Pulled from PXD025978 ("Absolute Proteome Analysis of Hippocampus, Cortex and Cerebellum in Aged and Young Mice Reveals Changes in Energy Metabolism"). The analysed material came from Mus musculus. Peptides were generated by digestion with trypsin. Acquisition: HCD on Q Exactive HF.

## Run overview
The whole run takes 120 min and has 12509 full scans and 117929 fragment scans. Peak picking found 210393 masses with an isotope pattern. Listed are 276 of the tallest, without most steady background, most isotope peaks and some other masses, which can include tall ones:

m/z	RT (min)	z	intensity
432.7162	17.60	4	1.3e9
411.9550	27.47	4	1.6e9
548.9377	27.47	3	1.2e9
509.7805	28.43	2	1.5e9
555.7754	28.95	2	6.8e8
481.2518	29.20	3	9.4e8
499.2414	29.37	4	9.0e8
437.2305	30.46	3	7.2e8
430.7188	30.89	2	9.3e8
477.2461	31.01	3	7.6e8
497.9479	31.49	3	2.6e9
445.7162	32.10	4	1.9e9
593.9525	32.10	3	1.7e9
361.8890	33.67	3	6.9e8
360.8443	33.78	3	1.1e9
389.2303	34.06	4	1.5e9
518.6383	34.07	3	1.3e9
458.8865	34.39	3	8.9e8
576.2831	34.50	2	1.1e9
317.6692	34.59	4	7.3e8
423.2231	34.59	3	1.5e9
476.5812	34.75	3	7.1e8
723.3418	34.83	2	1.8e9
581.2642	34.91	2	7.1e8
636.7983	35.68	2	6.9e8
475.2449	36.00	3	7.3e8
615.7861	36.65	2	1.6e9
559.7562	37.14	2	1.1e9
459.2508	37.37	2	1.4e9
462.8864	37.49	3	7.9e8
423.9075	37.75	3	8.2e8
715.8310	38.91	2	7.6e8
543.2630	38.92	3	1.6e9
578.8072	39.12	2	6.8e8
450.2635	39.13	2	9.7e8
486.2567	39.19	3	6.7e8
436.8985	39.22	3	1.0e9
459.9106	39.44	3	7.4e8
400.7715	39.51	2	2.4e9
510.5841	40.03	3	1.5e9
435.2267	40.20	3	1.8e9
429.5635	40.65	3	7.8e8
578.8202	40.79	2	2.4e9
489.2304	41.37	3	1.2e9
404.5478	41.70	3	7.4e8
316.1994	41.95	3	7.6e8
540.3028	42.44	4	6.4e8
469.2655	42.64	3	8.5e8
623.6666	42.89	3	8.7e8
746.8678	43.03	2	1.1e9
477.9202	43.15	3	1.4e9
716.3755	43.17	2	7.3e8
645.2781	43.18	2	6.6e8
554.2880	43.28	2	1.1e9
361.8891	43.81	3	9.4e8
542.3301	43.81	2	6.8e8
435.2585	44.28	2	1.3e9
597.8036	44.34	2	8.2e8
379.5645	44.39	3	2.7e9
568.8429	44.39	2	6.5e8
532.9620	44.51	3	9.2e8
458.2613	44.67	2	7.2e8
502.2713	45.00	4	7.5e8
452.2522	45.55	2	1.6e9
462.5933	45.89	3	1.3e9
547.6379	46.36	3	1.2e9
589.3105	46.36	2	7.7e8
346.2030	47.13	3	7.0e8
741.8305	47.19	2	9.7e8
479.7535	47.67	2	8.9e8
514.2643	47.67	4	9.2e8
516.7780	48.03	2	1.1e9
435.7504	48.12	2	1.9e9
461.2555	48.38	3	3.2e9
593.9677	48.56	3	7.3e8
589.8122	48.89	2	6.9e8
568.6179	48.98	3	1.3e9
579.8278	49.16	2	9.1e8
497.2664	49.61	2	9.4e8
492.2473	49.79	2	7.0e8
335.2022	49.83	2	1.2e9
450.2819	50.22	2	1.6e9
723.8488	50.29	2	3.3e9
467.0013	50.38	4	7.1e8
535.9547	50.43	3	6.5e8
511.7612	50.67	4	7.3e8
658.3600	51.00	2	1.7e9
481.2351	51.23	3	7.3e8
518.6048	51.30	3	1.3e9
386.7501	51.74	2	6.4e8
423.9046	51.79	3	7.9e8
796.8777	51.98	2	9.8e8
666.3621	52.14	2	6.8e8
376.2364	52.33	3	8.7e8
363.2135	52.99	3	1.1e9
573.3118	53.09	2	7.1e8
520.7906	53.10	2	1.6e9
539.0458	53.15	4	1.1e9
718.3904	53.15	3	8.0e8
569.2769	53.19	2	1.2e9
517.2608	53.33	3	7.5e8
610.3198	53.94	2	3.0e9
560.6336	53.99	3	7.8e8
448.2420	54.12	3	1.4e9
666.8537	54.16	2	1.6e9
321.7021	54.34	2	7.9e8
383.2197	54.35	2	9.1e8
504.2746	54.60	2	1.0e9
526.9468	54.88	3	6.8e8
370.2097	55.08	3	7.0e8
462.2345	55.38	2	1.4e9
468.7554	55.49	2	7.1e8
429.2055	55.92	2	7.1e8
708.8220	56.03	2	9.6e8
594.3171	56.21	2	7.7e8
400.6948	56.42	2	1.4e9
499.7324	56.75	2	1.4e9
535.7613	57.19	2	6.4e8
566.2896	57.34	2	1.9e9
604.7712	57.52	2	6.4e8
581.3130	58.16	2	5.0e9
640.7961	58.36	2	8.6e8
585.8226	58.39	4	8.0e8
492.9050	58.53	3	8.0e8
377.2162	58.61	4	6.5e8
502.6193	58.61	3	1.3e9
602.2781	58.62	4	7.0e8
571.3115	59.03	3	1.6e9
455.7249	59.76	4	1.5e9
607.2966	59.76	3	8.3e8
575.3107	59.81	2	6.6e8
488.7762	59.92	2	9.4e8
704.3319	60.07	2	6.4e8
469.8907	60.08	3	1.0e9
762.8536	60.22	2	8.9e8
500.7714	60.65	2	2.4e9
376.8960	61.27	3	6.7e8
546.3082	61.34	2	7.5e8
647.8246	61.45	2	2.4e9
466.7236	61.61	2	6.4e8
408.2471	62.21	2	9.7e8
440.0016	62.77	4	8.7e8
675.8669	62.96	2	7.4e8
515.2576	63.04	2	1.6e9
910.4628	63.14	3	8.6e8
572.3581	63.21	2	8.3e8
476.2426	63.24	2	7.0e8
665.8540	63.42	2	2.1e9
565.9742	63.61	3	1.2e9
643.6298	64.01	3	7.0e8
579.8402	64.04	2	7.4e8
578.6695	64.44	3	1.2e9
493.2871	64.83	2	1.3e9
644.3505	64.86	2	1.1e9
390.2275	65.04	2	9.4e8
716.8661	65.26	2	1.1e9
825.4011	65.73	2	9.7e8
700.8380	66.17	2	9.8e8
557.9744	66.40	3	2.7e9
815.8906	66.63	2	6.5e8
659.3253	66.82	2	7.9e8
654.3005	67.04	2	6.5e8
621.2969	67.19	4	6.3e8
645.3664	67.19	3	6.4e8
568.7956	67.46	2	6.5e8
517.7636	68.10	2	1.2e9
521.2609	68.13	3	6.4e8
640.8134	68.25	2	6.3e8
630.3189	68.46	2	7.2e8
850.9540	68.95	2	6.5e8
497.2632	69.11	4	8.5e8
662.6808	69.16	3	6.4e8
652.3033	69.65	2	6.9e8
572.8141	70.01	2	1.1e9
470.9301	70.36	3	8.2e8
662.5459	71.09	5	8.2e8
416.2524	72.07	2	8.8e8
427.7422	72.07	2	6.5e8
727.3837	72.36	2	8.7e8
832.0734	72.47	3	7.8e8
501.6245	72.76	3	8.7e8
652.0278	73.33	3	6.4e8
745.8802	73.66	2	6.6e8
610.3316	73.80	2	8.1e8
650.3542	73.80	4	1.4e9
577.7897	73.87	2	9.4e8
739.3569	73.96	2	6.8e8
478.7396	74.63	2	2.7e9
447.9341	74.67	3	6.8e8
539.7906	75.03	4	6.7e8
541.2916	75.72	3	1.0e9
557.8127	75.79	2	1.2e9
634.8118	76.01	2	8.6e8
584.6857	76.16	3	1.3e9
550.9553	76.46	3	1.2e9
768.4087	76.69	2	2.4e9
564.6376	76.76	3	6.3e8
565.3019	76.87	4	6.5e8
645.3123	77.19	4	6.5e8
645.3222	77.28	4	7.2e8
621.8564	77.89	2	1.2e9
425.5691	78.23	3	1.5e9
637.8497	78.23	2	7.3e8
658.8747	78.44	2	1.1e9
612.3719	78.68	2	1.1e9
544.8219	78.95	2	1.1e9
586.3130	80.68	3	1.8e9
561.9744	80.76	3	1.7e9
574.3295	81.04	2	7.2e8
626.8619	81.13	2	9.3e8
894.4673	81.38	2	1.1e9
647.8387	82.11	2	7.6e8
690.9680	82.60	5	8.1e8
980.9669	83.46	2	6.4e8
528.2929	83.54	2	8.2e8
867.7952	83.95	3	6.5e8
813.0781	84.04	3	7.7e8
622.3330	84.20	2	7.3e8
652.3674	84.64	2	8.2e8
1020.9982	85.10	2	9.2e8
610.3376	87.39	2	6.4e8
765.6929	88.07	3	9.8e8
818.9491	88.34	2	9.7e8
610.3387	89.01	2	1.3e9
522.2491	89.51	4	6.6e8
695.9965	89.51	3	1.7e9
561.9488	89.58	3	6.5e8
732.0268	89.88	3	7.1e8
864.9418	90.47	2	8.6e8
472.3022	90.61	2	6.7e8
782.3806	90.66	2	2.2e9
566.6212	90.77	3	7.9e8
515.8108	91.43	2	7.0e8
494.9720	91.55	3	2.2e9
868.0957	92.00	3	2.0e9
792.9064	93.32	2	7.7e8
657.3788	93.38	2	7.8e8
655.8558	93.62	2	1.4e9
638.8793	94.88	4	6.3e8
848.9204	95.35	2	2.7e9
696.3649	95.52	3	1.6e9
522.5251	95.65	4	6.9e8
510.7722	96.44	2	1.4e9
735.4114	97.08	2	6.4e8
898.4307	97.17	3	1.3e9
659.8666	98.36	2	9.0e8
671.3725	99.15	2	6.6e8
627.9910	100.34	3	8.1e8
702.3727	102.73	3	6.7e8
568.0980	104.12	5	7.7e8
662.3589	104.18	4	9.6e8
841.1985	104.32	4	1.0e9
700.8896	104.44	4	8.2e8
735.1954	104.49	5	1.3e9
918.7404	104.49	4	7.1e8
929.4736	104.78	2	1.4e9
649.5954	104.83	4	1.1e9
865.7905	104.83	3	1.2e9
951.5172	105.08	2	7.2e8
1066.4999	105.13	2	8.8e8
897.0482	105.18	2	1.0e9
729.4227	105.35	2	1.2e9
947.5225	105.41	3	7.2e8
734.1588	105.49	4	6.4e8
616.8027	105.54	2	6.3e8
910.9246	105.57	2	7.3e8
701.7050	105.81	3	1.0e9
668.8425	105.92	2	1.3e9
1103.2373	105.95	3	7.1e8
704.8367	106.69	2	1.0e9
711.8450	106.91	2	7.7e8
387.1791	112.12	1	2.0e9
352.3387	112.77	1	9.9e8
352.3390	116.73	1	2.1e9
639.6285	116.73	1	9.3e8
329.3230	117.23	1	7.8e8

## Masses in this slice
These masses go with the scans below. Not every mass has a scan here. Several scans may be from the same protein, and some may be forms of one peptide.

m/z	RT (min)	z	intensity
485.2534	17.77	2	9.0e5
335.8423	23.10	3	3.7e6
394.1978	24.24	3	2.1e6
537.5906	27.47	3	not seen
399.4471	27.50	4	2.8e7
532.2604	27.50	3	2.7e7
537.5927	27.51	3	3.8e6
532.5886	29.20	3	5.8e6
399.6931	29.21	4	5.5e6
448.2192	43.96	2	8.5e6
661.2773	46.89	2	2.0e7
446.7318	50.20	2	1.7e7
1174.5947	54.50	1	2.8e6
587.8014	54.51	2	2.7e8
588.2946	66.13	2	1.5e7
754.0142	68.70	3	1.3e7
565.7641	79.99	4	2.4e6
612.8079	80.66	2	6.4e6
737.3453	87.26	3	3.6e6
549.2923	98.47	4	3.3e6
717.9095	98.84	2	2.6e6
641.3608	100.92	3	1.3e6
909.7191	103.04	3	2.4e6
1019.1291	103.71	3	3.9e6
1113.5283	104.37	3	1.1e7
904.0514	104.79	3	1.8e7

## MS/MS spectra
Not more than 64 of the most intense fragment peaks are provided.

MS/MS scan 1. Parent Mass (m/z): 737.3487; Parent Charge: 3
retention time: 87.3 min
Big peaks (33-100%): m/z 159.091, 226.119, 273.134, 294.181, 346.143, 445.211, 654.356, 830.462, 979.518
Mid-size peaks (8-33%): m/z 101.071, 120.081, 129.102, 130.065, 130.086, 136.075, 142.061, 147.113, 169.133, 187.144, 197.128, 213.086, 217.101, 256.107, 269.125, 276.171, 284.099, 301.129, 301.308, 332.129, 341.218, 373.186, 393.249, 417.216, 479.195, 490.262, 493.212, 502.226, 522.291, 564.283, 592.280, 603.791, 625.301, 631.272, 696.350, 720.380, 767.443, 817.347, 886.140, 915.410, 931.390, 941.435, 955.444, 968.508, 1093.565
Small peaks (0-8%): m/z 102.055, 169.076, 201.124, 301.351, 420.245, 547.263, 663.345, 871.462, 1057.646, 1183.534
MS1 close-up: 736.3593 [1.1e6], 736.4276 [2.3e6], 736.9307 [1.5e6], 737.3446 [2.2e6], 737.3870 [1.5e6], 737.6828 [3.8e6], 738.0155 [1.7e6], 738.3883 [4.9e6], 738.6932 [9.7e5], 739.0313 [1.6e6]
Marked peaks:
147.113: y1 +K
420.245: y4 +TTA
654.356: y6 +PH
767.443: y7 +L
979.518: y9 +PD
490.262: y9++
1093.565: y10 +N
301.129: b2 +NW
931.390: b7
129.102: y1-H2O
130.086: y1-NH3
201.124: y2-NH3
284.099: b2-NH3
273.134: a2
373.186: int PQF
502.226: int PQFE
631.272: int PQFEE
817.347: int PQFEEW
101.071: imm Q
102.055: imm E
120.081: imm F
159.091: imm W
Interpretation: NWPQFEEWNPDLPHTTAK - good, 90%
Protein: Protein kinase C and casein kinase substrate in neurons protein 1 (Pacsin1, Q61644)

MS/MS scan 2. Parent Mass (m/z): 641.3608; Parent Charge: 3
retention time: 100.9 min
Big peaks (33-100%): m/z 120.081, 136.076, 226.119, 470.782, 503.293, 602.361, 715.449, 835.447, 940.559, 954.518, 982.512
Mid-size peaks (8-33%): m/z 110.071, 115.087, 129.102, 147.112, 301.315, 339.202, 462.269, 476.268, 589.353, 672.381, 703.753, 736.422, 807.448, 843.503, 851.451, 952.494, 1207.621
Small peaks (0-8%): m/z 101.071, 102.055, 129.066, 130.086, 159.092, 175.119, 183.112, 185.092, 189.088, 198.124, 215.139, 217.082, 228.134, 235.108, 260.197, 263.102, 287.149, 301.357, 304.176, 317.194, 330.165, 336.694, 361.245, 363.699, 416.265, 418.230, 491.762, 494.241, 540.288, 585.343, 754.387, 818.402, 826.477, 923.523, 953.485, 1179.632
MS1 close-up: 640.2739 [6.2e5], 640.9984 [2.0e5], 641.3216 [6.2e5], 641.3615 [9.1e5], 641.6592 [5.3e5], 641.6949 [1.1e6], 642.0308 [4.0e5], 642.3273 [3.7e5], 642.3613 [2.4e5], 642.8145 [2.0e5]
Marked peaks:
175.119: y1 +R
317.194: y3 +AA
416.265: y4 +V
503.293: y5 +S
602.361: y6 +V
715.449: y7 +I
843.503: y8 +Q
940.559: y9 +P
470.782: y9++
304.176: b2 +FR
672.381: b6
336.694: b6++
835.447: b7 +Y
418.230: b7++
982.512: b8 +F
491.762: b8++
540.288: b9++ +P
1207.621: b10 +Q
585.343: y6-NH3
826.477: y8-NH3
923.523: y9-NH3
462.269: y9-NH3++
287.149: b2-NH3
807.448: a7
954.518: a8
1179.632: a10
185.092: int PS
198.124: int PQ-CO
226.119: int PQ
235.108: int AY
339.202: int PQI
101.071: imm Q
120.081: imm F
136.076: imm Y
Interpretation: FRPSIAYFPQIVSVAAR - firm, 99%
Protein: Isochorismatase domain-containing protein 2A (Isoc2a, P85094)

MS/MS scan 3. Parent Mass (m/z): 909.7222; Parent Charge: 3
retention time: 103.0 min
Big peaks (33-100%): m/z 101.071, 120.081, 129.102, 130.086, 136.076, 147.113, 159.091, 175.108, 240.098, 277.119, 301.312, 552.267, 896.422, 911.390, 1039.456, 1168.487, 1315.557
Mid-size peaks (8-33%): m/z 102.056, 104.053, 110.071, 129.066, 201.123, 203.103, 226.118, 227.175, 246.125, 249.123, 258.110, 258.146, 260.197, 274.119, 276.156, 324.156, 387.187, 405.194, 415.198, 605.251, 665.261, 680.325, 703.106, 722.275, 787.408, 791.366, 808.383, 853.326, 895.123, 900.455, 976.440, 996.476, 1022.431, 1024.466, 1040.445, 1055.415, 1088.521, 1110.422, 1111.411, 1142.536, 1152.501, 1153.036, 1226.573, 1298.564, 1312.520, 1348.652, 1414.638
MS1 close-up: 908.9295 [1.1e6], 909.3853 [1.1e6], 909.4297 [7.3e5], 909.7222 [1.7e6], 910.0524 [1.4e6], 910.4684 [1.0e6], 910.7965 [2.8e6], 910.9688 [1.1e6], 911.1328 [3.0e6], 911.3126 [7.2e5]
Marked peaks:
147.113: y1 +K
276.156: y2 +E
405.194: y3 +E
552.267: y4 +F
680.325: y5 +Q
808.383: y6 +Q
911.390: y7 +C
1039.456: y8 +Q
1168.487: y9 +E
1315.557: y10 +F
1414.638: y11 +V
203.103: b2 +TT
1055.415: b9
1312.520: b11 +EQ
129.102: y1-H2O
130.086: y1-NH3
258.146: y2-H2O
387.187: y3-H2O
791.366: y6-NH3
1022.431: y8-NH3
175.108: a2
226.118: int PQ
240.098: int EQ-H2O
249.123: int FE-CO
258.110: int EQ
277.119: int FE
665.261: int PQYM[+15.9949]E
101.071: imm Q
102.056: imm E
104.053: imm M
120.081: imm F
136.076: imm Y
Interpretation: TTPQYM[+15.9949]EGMEQVFEQCQQFEEK with an M+1 precursor - tentative, 55%; or TTPQYMEGM[+15.9949]EQVFEQCQQFEEK with an M+1 precursor - tentative, 40%
Positional isomers that this scan does not fully resolve.
Protein: Protein kinase C and casein kinase substrate in neurons protein 1 (Pacsin1, Q61644)

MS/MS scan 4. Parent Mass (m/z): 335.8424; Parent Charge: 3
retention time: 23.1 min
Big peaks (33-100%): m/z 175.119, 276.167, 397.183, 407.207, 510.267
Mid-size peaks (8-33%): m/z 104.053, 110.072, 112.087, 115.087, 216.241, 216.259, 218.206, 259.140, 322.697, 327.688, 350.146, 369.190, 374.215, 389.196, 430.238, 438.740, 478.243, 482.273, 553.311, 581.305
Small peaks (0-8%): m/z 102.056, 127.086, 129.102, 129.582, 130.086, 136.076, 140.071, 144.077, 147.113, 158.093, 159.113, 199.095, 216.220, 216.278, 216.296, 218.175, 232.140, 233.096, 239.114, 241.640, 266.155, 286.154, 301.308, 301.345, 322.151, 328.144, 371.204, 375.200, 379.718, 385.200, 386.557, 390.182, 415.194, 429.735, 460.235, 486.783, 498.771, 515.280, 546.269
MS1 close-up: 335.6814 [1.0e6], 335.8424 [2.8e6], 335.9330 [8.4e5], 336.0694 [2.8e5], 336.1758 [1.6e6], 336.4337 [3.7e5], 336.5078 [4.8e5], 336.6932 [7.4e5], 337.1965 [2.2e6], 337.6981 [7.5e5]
Marked peaks:
175.119: y1 +R
276.167: y2 +T
407.207: y3 +M
478.243: y4 +A
374.215: y6++ +RL
438.740: y7++ +E
415.194: b3 +EER
158.093: y1-NH3
259.140: y2-NH3
129.582: y2-H2O++
389.196: y3-H2O
390.182: y3-NH3
460.235: y4-H2O
429.735: y7-H2O++
397.183: b3-H2O
199.095: b3-H2O++
510.267: b4-H2O
581.305: b5-H2O
102.056: a1
233.096: int MT
104.053: imm M
112.087: imm R-NH3
Interpretation: EERLAMTR - firm, 99%
Protein: Protein kinase C and casein kinase substrate in neurons protein 1 (Pacsin1, Q61644)

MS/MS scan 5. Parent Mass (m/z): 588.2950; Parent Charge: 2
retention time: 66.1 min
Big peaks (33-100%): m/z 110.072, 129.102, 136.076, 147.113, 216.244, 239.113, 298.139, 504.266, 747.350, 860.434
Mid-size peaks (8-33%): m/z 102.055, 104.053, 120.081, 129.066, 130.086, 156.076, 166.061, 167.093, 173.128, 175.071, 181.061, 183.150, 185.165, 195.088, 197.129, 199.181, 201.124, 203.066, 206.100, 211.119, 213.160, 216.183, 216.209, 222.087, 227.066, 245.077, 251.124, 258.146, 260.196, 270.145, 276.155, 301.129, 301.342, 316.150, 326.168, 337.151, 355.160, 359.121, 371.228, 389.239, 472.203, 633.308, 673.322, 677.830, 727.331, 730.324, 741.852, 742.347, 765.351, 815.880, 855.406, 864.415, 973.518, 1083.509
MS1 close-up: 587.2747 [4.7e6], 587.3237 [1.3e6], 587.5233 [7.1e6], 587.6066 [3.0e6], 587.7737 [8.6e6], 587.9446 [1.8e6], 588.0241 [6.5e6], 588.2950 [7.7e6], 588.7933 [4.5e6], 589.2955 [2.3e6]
Marked peaks:
147.113: y1 +K
276.155: y2 +E
389.239: y3 +L
504.266: y4 +D
633.308: y5 +E
747.350: y6 +N
860.434: y7 +L
973.518: y8 +L
203.066: b2 +N[+0.9840]S
316.150: b3 +L
129.102: y1-H2O
130.086: y1-NH3
258.146: y2-H2O
371.228: y3-H2O
730.324: y6-NH3
298.139: b3-H2O
175.071: a2
359.121: int NED
472.203: int LNED
102.055: imm E
Interpretation: N[+0.9840]SLLNEDLEK - firm, 98%
Protein: Protein kinase C and casein kinase substrate in neurons protein 1 (Pacsin1, Q61644)

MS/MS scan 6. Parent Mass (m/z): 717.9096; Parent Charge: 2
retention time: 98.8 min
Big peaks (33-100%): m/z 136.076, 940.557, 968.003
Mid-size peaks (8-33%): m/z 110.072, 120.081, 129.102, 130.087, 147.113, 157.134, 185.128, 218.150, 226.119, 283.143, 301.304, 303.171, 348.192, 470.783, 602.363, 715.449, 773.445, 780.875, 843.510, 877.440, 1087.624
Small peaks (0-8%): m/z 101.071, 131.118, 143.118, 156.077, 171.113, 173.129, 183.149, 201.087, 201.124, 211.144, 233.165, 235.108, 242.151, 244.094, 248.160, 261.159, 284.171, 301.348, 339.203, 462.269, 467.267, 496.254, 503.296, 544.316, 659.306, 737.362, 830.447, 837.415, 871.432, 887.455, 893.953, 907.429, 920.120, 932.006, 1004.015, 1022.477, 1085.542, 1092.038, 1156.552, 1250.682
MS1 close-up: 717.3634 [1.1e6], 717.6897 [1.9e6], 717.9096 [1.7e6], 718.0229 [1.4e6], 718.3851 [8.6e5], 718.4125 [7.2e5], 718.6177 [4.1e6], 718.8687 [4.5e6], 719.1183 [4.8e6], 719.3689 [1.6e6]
Compared with scan 2, the neutral mass is about 487.26 Da lighter. Shared peaks include scan 2's y5, y6, y7, y8, y9 and y9++. Moved by the same mass: that scan's b6 to 185.128 (b2 here), b7 to 348.192 (b3 here).
Marked peaks:
503.296: y5
602.363: y6 +V
715.449: y7 +I
843.510: y8 +Q
940.557: y9 +P
470.783: y9++
1087.624: y10 +F
544.316: y10++
1250.682: y11 +Y
185.128: b2 +IA
348.192: b3 +Y
462.269: y9-NH3++
157.134: a2
143.118: int VA-CO
171.113: int VA
226.119: int PQ
235.108: int AY
242.151: int QI
339.203: int PQI
101.071: imm Q
120.081: imm F
136.076: imm Y
Interpretation: IAYFPQIVSVAAR - firm, 99%
Protein: Isochorismatase domain-containing protein 2A (Isoc2a, P85094)

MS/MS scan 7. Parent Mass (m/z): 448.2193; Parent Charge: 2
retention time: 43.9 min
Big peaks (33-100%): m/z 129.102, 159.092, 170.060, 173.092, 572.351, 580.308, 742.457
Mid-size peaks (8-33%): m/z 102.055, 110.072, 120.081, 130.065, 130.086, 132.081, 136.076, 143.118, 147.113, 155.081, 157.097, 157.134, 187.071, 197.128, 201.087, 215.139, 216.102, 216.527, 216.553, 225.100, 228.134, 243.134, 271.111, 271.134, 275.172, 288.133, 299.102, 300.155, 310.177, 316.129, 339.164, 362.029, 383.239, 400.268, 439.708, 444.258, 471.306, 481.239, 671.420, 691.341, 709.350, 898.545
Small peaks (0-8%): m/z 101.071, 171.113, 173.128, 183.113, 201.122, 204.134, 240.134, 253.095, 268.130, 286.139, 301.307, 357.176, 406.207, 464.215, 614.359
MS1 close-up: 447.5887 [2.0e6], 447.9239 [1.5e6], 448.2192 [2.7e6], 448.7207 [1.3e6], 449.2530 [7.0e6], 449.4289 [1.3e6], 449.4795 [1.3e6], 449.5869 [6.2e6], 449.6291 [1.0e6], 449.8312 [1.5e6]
Marked peaks:
147.113: y1 +K
310.177: y2 +Y
481.239: y4 +GN
580.308: y5 +V
709.350: y6 +E
316.129: b2 +WE
129.102: y1-H2O
130.086: y1-NH3
406.207: y3-H2O
464.215: y4-NH3
691.341: y6-H2O
288.133: a2
439.708: parent-NH3++
268.130: int EVG-H2O
286.139: int EVG
102.055: imm E
136.076: imm Y
159.092: imm W
Interpretation: WEVGNYK - firm, 99%
Protein: Protein kinase C and casein kinase substrate in neurons protein 1 (Pacsin1, Q61644) (or a close relative)

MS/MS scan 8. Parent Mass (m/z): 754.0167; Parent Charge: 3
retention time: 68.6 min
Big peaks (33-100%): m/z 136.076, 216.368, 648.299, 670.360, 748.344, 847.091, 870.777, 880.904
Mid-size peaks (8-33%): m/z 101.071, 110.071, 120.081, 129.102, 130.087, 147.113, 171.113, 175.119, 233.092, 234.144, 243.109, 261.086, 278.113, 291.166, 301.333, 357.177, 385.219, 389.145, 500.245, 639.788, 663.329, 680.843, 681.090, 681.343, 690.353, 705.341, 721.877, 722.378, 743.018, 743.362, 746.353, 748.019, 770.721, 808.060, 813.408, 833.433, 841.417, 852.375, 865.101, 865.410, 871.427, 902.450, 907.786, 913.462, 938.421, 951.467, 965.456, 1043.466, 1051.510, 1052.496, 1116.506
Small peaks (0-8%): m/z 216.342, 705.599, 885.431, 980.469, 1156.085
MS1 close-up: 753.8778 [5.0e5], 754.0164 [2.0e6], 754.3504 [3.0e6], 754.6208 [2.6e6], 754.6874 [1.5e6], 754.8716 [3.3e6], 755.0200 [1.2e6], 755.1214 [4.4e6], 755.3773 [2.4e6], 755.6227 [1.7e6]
Marked peaks:
175.119: y1 +R
852.375: y7
965.456: y8 +L
880.904: y15++
938.421: y16++ +D
385.219: b3 +RID
500.245: b4 +D
648.299: b11++
1043.466: b18++
639.788: b11-NH3++
748.019: parent-H2O+++
748.344: parent-NH3+++
357.177: int VQE
101.071: imm Q
110.071: imm H
Interpretation: RIDDGHRLCNDLMSCVQER - good, 90%
Protein: Protein kinase C and casein kinase substrate in neurons protein 1 (Pacsin1, Q61644)

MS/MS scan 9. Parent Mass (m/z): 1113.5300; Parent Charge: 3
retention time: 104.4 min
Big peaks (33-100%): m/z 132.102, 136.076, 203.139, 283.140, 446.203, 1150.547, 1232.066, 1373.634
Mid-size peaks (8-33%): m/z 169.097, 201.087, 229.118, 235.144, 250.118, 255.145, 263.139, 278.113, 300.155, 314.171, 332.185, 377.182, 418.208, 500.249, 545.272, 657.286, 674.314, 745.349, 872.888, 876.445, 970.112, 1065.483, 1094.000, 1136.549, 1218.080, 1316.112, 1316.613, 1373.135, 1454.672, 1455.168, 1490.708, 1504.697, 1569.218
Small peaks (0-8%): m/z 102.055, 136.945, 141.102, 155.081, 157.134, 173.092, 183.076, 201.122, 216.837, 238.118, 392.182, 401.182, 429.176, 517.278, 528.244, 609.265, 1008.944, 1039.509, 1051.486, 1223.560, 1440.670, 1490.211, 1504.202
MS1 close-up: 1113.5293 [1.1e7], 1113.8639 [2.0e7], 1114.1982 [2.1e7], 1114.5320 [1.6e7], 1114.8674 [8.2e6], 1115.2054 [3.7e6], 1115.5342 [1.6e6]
Marked peaks:
132.102: y1 +I
203.139: y2 +A
332.185: y3 +E
876.445: y8
1039.509: y9 +Y
300.155: b3 +LGE
872.888: b15++
1008.944: b18++ +SGQ
1065.483: b19++ +L
1094.000: b20++ +G
1150.547: b21++ +L
1232.066: b22++ +Y
1316.112: b24++ +PA
1373.135: b25++ +N
1454.672: b26++ +Y
1504.202: b27++ +V
314.171: y3-H2O
1223.560: b22-NH3++
141.102: int PA-CO
169.097: int PA
173.092: int EA-CO
183.076: int EA-H2O
201.087: int EA
201.122: int LD-CO
229.118: int LD
235.144: int YV-CO
250.118: int NY-CO
263.139: int YV
278.113: int NY
283.140: int PAN
377.182: int NYV
392.182: int YVE
446.203: int YPAN
545.272: int PANYV
674.314: int PANYVE
102.055: imm E
136.076: imm Y
1316.613: b24++ isotope
1373.634: b25++ isotope
1455.168: b26++ isotope
1504.697: b27++ isotope
Interpretation: LGEEDEQGWCRGRLDSGQLGLYPANYVEAI - good, 90%
Protein: Protein kinase C and casein kinase substrate in neurons protein 1 (Pacsin1, Q61644)

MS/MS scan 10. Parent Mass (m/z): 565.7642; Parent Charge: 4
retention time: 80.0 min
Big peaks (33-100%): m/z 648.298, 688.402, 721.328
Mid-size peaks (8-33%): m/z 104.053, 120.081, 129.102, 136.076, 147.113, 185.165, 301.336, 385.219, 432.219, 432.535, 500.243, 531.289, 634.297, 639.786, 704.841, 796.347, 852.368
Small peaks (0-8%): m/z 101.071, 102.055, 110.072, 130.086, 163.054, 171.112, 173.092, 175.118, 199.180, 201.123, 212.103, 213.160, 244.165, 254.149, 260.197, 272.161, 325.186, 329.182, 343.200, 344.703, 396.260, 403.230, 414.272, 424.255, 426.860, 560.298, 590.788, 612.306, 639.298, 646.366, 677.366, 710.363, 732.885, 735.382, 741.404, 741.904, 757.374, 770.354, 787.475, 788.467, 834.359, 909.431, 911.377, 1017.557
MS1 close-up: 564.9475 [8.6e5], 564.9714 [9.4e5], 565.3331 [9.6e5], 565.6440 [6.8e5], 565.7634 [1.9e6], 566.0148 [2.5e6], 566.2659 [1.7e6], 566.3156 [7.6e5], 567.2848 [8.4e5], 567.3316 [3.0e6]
Same neutral mass as scan 8, in a different charge state, but 11 min later. Shared peaks include that scan's b3, b4, b11++, y1 and y7.
Marked peaks:
175.118: y1 +R
432.219: y3 +QE
531.289: y4 +V
634.297: y5 +C
721.328: y6 +S
852.368: y7 +M
385.219: b3 +RID
500.243: b4 +D
590.788: b10++
648.298: b11++ +D
432.535: b11+++
704.841: b12++ +L
770.354: b13++ +M
834.359: y7-H2O
639.298: b11-H2O++
639.786: b11-NH3++
101.071: imm Q
102.055: imm E
104.053: imm M
110.072: imm H
Interpretation: RIDDGHRLCNDLMSCVQER - firm, 99%
Protein: Protein kinase C and casein kinase substrate in neurons protein 1 (Pacsin1, Q61644)

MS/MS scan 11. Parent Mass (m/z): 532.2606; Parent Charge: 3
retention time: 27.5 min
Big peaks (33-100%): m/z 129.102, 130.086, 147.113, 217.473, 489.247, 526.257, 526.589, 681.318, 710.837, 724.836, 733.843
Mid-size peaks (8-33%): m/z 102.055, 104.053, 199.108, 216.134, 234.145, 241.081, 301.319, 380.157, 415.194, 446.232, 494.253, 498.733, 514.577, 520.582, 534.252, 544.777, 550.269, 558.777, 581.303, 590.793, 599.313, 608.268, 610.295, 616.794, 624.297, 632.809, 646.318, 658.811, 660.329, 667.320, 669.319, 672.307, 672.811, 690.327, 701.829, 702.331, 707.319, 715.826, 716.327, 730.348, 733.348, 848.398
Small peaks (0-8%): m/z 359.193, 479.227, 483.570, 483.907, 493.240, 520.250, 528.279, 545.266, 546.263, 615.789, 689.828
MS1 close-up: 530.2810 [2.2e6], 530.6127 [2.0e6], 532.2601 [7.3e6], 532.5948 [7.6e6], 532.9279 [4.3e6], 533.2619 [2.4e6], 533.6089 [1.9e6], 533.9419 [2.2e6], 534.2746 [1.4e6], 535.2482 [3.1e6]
Marked peaks:
147.113: y1 +K
234.145: y2 +S
479.227: y4 +MN
608.268: y5 +E
498.733: y8++ +MTR
534.252: y9++ +A
590.793: y10++ +L
446.232: y11+++ +R
489.247: y12+++ +E
415.194: b3 +EER
528.279: b4 +L
599.313: b5 +A
730.348: b6 +M
494.253: b8++ +TR
558.777: b9++ +E
624.297: b10++ +M
681.318: b11++ +N
724.836: b12++ +S
129.102: y1-H2O
130.086: y1-NH3
216.134: y2-H2O
848.398: y7-NH3
660.329: y11-NH3++
241.081: b2-H2O
581.303: b5-H2O
550.269: b9-NH3++
615.789: b10-NH3++
672.307: b11-H2O++
672.811: b11-NH3++
715.826: b12-H2O++
716.327: b12-NH3++
102.055: a1
526.257: parent-H2O+++
526.589: parent-NH3+++
104.053: imm M
Interpretation: EERLAMTREMNSK - firm, 99%
Protein: Protein kinase C and casein kinase substrate in neurons protein 1 (Pacsin1, Q61644)

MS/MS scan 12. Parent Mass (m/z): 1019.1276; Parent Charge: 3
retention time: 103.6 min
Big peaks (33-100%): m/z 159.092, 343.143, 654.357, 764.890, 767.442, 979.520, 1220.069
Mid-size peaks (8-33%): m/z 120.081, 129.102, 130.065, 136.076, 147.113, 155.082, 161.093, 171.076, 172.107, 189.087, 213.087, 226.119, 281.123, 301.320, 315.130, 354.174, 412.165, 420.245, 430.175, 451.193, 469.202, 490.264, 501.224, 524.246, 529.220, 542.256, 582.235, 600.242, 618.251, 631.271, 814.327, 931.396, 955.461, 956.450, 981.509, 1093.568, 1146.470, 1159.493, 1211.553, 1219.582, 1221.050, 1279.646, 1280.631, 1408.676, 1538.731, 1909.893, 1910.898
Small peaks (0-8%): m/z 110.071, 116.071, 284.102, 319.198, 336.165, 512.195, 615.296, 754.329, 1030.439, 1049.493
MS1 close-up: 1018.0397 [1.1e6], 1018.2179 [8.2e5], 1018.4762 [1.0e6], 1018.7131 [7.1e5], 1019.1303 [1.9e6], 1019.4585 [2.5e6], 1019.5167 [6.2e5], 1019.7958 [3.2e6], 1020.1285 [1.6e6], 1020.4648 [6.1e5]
Compared with scan 1, this peptide measures about 845.34 Da heavier. The peaks in common include scan 1's y1, y4, y6, y7, y9, y9++ and y10. Moved by the same mass: scan 1's b2 to 1146.470 (b11 here).
Marked peaks:
147.113: y1 +K
319.198: y3 +TA
420.245: y4 +T
654.357: y6 +PH
767.442: y7 +L
979.520: y9 +PD
490.264: y9++
1093.568: y10 +N
1279.646: y11 +W
1408.676: y12 +E
1909.893: y16
955.461: y16++
189.087: b2 +ST
618.251: b7
1146.470: b11
129.102: y1-H2O
171.076: b2-H2O
315.130: b4-H2O
469.202: b6-H2O
600.242: b7-H2O
161.093: a2
155.082: int GP
213.087: int PD
226.119: int PQ
336.165: int PHT
343.143: int PMN
412.165: int EWN-H2O
430.175: int EWN
529.220: int PMNW
631.271: int PQFEE
110.071: imm H
120.081: imm F
159.092: imm W
1910.898: y16 isotope
Interpretation: STSGPGMPMNWPQFEEWNPDLPHTTAK - good, 90%
Protein: Protein kinase C and casein kinase substrate in neurons protein 1 (Pacsin1, Q61644)

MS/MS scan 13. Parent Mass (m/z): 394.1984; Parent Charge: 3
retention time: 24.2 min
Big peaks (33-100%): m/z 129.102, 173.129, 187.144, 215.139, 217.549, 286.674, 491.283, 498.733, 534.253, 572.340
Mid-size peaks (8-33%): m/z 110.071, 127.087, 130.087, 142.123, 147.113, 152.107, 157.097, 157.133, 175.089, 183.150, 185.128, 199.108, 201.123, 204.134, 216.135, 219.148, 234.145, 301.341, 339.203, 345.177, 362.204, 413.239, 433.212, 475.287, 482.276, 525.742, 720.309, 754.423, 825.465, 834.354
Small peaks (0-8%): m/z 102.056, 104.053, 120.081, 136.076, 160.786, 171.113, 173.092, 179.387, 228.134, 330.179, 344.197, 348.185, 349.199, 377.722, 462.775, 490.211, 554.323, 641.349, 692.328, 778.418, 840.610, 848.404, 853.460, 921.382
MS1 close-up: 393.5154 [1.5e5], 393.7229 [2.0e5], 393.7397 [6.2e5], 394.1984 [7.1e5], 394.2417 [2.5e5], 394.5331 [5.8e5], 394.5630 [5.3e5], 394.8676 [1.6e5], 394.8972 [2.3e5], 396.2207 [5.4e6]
Against scan 11, the neutral mass is about 414.19 Da lighter. Shared peaks include scan 11's y1, y2, y8++ and y9++. Moved by the same mass: scan 11's b5 to 185.128 (b2 here).
Marked peaks:
147.113: y1 +K
234.145: y2 +S
348.185: y3 +N
433.212: y7++
498.733: y8++ +M
534.253: y9++ +A
185.128: b2 +LA
129.102: y1-H2O
130.087: y1-NH3
216.135: y2-H2O
330.179: y3-H2O
525.742: y9-NH3++
157.133: a2
102.056: imm E
104.053: imm M
Interpretation: LAMTREMNSK - firm, 99%
Protein: Protein kinase C and casein kinase substrate in neurons protein 1 (Pacsin1, Q61644)

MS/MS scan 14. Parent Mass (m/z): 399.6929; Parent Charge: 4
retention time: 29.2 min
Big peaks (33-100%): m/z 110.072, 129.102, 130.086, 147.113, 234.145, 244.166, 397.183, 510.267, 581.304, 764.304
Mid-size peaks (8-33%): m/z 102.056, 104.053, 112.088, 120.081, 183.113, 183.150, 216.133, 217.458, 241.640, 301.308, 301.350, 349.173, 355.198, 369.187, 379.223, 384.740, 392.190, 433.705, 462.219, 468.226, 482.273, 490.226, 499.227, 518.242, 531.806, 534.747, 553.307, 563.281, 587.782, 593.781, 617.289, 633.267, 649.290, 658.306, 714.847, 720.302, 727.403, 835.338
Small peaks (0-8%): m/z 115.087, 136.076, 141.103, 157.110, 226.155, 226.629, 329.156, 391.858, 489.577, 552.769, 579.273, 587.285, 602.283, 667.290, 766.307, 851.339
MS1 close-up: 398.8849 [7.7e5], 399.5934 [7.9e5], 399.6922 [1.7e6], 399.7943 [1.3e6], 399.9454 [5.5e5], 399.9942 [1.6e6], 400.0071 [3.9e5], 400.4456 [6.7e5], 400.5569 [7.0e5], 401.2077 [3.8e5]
Relative to scan 11, this peptide measures about 0.98 Da heavier. Shared peaks include that scan's y1 and y2. Moved by the same mass, divided by the ion's charge: scan 11's y8++ to 499.227, y9++ to 534.747, y12+++ to 489.577.
Marked peaks:
147.113: y1 +K
234.145: y2 +S
349.173: y3 +N[+0.9840]
433.705: y7++
499.227: y8++ +M
534.747: y9++ +A
489.577: y12+++ +ERL
129.102: y1-H2O
130.086: y1-NH3
216.133: y2-H2O
490.226: y8-H2O++
397.183: b3-H2O
510.267: b4-H2O
581.304: b5-H2O
102.056: a1
518.242: int MTRE
104.053: imm M
112.088: imm R-NH3
Interpretation: EERLAMTREMN[+0.9840]SK - firm, 99%
Protein: Protein kinase C and casein kinase substrate in neurons protein 1 (Pacsin1, Q61644)

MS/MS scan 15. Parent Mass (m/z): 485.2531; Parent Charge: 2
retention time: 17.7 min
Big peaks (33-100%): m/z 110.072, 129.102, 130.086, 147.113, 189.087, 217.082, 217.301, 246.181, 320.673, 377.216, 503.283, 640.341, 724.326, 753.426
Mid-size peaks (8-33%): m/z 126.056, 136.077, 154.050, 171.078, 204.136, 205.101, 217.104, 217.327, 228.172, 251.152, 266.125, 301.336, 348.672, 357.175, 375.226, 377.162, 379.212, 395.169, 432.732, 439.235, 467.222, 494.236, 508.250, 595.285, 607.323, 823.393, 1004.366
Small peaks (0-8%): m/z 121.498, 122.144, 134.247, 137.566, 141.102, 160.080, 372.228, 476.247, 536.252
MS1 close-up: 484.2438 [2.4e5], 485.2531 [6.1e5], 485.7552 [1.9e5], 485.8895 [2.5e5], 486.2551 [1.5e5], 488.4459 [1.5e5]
Marked peaks:
147.113: y1 +K
246.181: y2 +V
375.226: y3 +E
503.283: y4 +Q
640.341: y5 +H
320.673: y5++
753.426: y6 +L
377.216: y6++
217.082: b2 +SE
467.222: b4 +LH
595.285: b5 +Q
724.326: b6 +E
823.393: b7 +V
129.102: y1-H2O
130.086: y1-NH3
228.172: y2-H2O
432.732: y7-H2O++
189.087: a2
476.247: parent-H2O++
251.152: int LH
266.125: int HQ
357.175: int QEV
379.212: int LHQ
395.169: int HQE
494.236: int HQEV
508.250: int ELHQ
110.072: imm H
Interpretation: SELHQEVK - firm, 99%
Protein: Protein kinase C and casein kinase substrate in neurons protein 1 (Pacsin1, Q61644)

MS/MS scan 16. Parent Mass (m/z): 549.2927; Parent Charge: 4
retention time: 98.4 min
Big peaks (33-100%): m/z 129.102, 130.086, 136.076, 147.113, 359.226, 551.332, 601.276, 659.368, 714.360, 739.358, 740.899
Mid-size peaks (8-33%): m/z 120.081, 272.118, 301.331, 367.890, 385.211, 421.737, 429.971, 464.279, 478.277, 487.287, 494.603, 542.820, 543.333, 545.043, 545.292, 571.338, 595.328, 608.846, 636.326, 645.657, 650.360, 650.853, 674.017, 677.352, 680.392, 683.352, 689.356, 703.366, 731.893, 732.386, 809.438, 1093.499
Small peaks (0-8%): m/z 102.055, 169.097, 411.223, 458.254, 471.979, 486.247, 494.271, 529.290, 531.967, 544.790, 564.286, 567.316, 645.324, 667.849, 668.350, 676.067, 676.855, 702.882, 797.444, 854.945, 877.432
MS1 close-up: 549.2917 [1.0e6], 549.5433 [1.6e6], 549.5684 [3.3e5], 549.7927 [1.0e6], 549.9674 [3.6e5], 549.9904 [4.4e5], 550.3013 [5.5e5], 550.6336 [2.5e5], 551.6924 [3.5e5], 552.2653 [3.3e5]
Marked peaks: -
Interpretation: no confident match

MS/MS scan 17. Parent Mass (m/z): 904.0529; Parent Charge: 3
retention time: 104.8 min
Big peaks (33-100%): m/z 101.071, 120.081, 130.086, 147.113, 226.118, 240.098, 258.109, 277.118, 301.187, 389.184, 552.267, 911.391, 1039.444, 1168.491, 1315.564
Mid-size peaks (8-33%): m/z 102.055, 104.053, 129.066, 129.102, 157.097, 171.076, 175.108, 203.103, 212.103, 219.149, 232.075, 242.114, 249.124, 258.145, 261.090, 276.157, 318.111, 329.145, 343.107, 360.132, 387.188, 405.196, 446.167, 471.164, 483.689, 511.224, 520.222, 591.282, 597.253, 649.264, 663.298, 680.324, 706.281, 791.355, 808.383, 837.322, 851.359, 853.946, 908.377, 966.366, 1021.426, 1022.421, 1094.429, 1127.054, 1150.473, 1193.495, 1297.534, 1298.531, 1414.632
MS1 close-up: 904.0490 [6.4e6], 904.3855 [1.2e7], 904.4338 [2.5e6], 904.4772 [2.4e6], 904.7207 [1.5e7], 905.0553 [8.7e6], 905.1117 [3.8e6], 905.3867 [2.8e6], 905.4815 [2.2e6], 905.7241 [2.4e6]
Marked peaks:
147.113: y1 +K
276.157: y2 +E
405.196: y3 +E
552.267: y4 +F
680.324: y5 +Q
808.383: y6 +Q
911.391: y7 +C
1039.444: y8 +Q
520.222: y8++
1168.491: y9 +E
1315.564: y10 +F
1414.632: y11 +V
203.103: b2 +TT
591.282: b5 +PQY
851.359: b7 +ME
908.377: b8 +G
129.102: y1-H2O
130.086: y1-NH3
258.145: y2-H2O
387.188: y3-H2O
663.298: y5-NH3
791.355: y6-NH3
1022.421: y8-NH3
511.224: y8-H2O++
1298.531: y10-NH3
175.108: a2
226.118: int PQ
232.075: int QC
240.098: int EQ-H2O
249.124: int FE-CO
258.109: int EQ
261.090: int ME
277.118: int FE
318.111: int MEG
360.132: int QCQ
389.184: int PQY
446.167: int GMEQ
649.264: int PQYME
101.071: imm Q
102.055: imm E
104.053: imm M
120.081: imm F
Interpretation: TTPQYMEGMEQVFEQCQQFEEK - firm, 99%
Protein: Protein kinase C and casein kinase substrate in neurons protein 1 (Pacsin1, Q61644)

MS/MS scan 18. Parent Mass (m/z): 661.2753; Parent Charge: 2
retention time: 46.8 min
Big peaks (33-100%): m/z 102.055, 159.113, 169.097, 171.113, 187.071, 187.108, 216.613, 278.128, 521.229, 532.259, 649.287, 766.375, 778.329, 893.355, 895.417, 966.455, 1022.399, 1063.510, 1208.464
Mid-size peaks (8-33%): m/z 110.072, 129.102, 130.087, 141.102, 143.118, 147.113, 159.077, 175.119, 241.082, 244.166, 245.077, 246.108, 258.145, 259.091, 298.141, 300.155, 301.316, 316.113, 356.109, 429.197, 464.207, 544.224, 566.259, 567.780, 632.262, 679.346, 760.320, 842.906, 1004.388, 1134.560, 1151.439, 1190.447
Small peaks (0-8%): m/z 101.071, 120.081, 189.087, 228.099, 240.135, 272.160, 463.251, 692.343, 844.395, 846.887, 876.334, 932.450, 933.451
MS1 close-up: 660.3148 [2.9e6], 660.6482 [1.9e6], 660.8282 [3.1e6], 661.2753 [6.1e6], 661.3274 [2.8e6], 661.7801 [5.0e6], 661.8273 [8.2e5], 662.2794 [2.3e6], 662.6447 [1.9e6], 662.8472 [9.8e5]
Marked peaks:
175.119: y1 +R
278.128: y2 +C
464.207: y3 +W
521.229: y4 +G
649.287: y5 +Q
778.329: y6 +E
893.355: y7 +D
1022.399: y8 +E
1151.439: y9 +E
1208.464: y10 +G
171.113: b2 +LG
300.155: b3 +E
429.197: b4 +E
544.224: b5 +D
632.262: y5-NH3
760.320: y6-H2O
876.334: y7-NH3
1004.388: y8-H2O
1190.447: y10-H2O
143.118: a2
272.160: a3
159.077: int GE-CO
187.071: int GE
241.082: int EE-H2O
245.077: int ED
259.091: int EE
316.113: int GEE
101.071: imm Q
102.055: imm E
Interpretation: LGEEDEQGWCR - firm, 99%
Protein: Protein kinase C and casein kinase substrate in neurons protein 1 (Pacsin1, Q61644)

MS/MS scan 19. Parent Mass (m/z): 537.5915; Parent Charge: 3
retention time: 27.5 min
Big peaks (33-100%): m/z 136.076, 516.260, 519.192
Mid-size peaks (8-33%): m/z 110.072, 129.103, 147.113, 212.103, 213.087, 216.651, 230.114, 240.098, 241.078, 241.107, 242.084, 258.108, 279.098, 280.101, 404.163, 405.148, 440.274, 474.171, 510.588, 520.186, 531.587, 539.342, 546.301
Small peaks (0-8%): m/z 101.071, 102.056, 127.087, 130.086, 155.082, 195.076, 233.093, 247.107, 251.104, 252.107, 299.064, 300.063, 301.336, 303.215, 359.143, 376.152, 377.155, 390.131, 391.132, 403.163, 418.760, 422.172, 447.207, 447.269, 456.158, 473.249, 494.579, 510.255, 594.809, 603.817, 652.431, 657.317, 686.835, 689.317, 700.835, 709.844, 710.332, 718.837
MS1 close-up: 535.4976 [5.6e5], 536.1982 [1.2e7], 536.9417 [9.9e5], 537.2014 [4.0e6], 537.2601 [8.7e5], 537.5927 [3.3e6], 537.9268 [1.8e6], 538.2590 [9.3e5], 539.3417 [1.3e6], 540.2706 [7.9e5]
Marked peaks:
147.113: y1 +K
494.579: y12+++
689.317: b11++
129.103: y1-H2O
130.086: y1-NH3
241.078: b2-H2O
102.056: a1
516.260: parent-CH4SO+++
531.587: parent-H2O+++
Interpretation: EERLAM[+15.9949]TREMNSK - speculative, 30%; or EERLAMTREM[+15.9949]NSK - speculative, 25%; or none of these - tentative, 45%
Positional isomers that this scan does not fully resolve.
Protein: Protein kinase C and casein kinase substrate in neurons protein 1 (Pacsin1, Q61644), if the peptide is right

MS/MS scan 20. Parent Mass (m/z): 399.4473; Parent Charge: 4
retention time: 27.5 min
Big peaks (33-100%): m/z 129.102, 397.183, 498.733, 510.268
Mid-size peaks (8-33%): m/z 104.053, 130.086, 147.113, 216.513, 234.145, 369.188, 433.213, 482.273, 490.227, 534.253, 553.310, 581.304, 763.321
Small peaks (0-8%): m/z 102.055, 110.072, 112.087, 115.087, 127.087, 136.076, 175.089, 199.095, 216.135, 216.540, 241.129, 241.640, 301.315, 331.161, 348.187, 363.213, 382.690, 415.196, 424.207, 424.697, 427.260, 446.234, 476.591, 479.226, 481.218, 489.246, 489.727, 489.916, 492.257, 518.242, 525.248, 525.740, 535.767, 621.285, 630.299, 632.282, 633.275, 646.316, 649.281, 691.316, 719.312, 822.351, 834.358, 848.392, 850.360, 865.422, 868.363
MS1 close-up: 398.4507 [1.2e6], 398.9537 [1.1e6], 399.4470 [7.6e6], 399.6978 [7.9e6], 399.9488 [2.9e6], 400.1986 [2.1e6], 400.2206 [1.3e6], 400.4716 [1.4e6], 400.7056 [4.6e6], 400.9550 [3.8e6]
The same neutral mass as scan 11, in a different charge state and at about the same time. The peaks in common include scan 11's b3, y1, y2, y4, y8++, y9++, y11+++ and y12+++.
Marked peaks:
147.113: y1 +K
234.145: y2 +S
348.187: y3 +N
479.226: y4 +M
382.690: y6++ +RE
865.422: y7 +T
433.213: y7++
498.733: y8++ +M
534.253: y9++ +A
446.234: y11+++ +RL
489.246: y12+++ +E
415.196: b3 +EER
129.102: y1-H2O
130.086: y1-NH3
216.135: y2-H2O
331.161: y3-NH3
848.392: y7-NH3
424.207: y7-H2O++
424.697: y7-NH3++
489.727: y8-H2O++
525.248: y9-H2O++
525.740: y9-NH3++
397.183: b3-H2O
199.095: b3-H2O++
510.268: b4-H2O
581.304: b5-H2O
102.055: a1
518.242: int MTRE
104.053: imm M
112.087: imm R-NH3
490.227: y8-H2O++ isotope
Interpretation: EERLAMTREMNSK - firm, 99%
Protein: Protein kinase C and casein kinase substrate in neurons protein 1 (Pacsin1, Q61644)

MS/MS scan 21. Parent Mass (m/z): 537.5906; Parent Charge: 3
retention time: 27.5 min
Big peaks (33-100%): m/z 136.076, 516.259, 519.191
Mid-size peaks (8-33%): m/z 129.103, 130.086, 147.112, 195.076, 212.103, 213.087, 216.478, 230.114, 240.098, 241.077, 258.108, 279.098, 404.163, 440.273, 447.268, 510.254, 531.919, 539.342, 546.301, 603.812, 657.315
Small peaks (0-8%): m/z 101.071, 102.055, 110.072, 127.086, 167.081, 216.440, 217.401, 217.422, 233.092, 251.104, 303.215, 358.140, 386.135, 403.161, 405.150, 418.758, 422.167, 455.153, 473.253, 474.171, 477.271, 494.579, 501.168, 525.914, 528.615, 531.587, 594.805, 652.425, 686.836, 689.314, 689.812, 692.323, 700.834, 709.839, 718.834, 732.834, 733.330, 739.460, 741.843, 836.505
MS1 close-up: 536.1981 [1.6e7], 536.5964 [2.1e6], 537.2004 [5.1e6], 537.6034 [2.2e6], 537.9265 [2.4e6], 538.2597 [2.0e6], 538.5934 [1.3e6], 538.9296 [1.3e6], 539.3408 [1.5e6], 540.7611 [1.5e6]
Marked peaks:
147.112: y1 +K
494.579: y12+++
689.314: b11++
732.834: b12++ +S
129.103: y1-H2O
130.086: y1-NH3
241.077: b2-H2O
102.055: a1
516.259: parent-CH4SO+++
531.587: parent-H2O+++
531.919: parent-NH3+++
689.812: b11++ isotope
733.330: b12++ isotope
Interpretation: EERLAM[+15.9949]TREMNSK - speculative, 30%; or EERLAMTREM[+15.9949]NSK - speculative, 25%; or none of these - tentative, 45%
Positional isomers that this scan does not fully resolve.
Protein: Protein kinase C and casein kinase substrate in neurons protein 1 (Pacsin1, Q61644), if the peptide is right

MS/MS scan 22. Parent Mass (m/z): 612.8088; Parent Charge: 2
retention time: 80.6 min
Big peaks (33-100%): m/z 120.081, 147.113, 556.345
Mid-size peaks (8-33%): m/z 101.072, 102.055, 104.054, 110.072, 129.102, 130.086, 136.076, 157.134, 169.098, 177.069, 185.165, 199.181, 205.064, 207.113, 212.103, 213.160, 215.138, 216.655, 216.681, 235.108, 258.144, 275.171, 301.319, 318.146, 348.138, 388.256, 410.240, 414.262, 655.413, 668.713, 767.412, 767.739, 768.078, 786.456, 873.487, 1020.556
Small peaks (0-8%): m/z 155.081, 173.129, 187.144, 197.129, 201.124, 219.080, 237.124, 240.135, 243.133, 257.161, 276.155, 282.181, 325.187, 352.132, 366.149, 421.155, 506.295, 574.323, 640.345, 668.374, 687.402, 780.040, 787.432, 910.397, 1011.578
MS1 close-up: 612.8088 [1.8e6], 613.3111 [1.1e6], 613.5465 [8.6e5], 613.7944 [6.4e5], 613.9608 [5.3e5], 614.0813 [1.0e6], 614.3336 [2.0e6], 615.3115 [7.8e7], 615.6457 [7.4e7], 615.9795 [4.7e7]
Marked peaks:
147.113: y1 +K
275.171: y2 +Q
388.256: y3 +L
556.345: y5 +PA
655.413: y6 +V
786.456: y7 +M
873.487: y8 +S
1020.556: y9 +F
205.064: b2 +TC
352.132: b3 +F
129.102: y1-H2O
130.086: y1-NH3
257.161: y2-H2O
258.144: y2-NH3
421.155: b4-H2O
177.069: a2
169.098: int PA
197.129: int VP
207.113: int FS-CO
219.080: int SM
235.108: int FS
282.181: int PAL
318.146: int SMV
348.138: int FSM-H2O
366.149: int FSM
410.240: int PALQ
101.072: imm Q
104.054: imm M
120.081: imm F
Interpretation: TCFSMVPALQK - firm, 99%
Protein: Isochorismatase domain-containing protein 2A (Isoc2a, P85094)

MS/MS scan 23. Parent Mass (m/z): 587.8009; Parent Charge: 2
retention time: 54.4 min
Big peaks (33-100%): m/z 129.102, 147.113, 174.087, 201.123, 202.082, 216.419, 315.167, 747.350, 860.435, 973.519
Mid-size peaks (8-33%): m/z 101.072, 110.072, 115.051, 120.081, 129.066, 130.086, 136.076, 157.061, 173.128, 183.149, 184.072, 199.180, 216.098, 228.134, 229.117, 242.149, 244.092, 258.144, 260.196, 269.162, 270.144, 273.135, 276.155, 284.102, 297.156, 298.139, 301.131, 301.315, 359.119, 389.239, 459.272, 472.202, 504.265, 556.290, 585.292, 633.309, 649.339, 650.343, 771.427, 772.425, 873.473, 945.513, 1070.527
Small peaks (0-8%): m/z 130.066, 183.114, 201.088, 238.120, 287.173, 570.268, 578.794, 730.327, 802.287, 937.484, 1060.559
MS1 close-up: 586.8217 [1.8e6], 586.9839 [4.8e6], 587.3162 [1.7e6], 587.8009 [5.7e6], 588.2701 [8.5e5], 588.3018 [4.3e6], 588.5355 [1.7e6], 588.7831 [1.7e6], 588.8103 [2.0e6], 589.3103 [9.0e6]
Relative to scan 5, this peptide measures about 0.99 Da lighter. Recurring here: that scan's y1, y2, y3, y4, y5, y6, y7 and y8. Moved by the same mass: scan 5's b2 to 202.082, b3 to 315.167.
Marked peaks:
147.113: y1 +K
276.155: y2 +E
389.239: y3 +L
504.265: y4 +D
633.309: y5 +E
747.350: y6 +N
860.435: y7 +L
973.519: y8 +L
1060.559: y9 +S
202.082: b2 +NS
315.167: b3 +L
129.102: y1-H2O
130.086: y1-NH3
258.144: y2-H2O
730.327: y6-NH3
184.072: b2-H2O
297.156: b3-H2O
298.139: b3-NH3
174.087: a2
287.173: a3
578.794: parent-H2O++
173.128: int SL-CO
183.114: int SL-H2O
201.123: int SL
216.098: int NE-CO
228.134: int LN
229.117: int DL
244.092: int NE
359.119: int NED
472.202: int LNED
Interpretation: NSLLNEDLEK - firm, 99%
Protein: Protein kinase C and casein kinase substrate in neurons protein 1 (Pacsin1, Q61644)

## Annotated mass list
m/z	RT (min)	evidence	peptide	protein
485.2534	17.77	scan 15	SELHQEVK	Pacsin1
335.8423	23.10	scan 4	EERLAMTR	Pacsin1
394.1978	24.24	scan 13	LAMTREMNSK	Pacsin1
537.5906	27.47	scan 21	EERLAM[+15.9949]TREMNSK (only a guess)	Pacsin1, if the peptide is right
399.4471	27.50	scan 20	EERLAMTREMNSK	Pacsin1
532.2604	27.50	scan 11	EERLAMTREMNSK	Pacsin1
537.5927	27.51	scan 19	EERLAM[+15.9949]TREMNSK (only a guess)	Pacsin1, if the peptide is right
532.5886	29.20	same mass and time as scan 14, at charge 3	EERLAMTREMN[+0.9840]SK	Pacsin1
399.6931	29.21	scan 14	EERLAMTREMN[+0.9840]SK	Pacsin1
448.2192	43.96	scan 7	WEVGNYK	Pacsin1 (or a close relative)
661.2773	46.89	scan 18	LGEEDEQGWCR	Pacsin1
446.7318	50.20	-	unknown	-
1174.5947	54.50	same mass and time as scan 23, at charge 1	NSLLNEDLEK	Pacsin1
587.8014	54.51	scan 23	NSLLNEDLEK	Pacsin1
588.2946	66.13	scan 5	N[+0.9840]SLLNEDLEK	Pacsin1
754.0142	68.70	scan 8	RIDDGHRLCNDLMSCVQER	Pacsin1
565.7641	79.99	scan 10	RIDDGHRLCNDLMSCVQER	Pacsin1
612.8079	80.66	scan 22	TCFSMVPALQK	Isoc2a
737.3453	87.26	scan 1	NWPQFEEWNPDLPHTTAK	Pacsin1
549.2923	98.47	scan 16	unknown	-
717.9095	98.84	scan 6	IAYFPQIVSVAAR	Isoc2a
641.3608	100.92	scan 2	FRPSIAYFPQIVSVAAR	Isoc2a
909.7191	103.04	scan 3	TTPQYM[+15.9949]EGMEQVFEQCQQFEEK with an M+1 precursor (site uncertain)	Pacsin1
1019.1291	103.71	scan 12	STSGPGMPMNWPQFEEWNPDLPHTTAK	Pacsin1
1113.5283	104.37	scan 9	LGEEDEQGWCRGRLDSGQLGLYPANYVEAI	Pacsin1
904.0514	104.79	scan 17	TTPQYMEGMEQVFEQCQQFEEK	Pacsin1

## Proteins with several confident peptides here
- Scans 1, 3, 4, 5, 7, 8, 9, 10, 11, 12, 13, 14, 15, 17, 18, 20 and 23: 12 peptides of Protein kinase C and casein kinase substrate in neurons protein 1 (Pacsin1, Q61644). These scans cover residues 17-23, 28-46, 92-109, 163-175, 216-237, 286-312 and 412-441 of its 441 residues. 1 of the peptides could also come from a close relative. Scans 19 and 21 may belong here too.
- Scans 2, 6 and 22: 3 peptides of Isochorismatase domain-containing protein 2A (Isoc2a, P85094). These scans cover residues 27-43 and 83-93 of its 206 residues.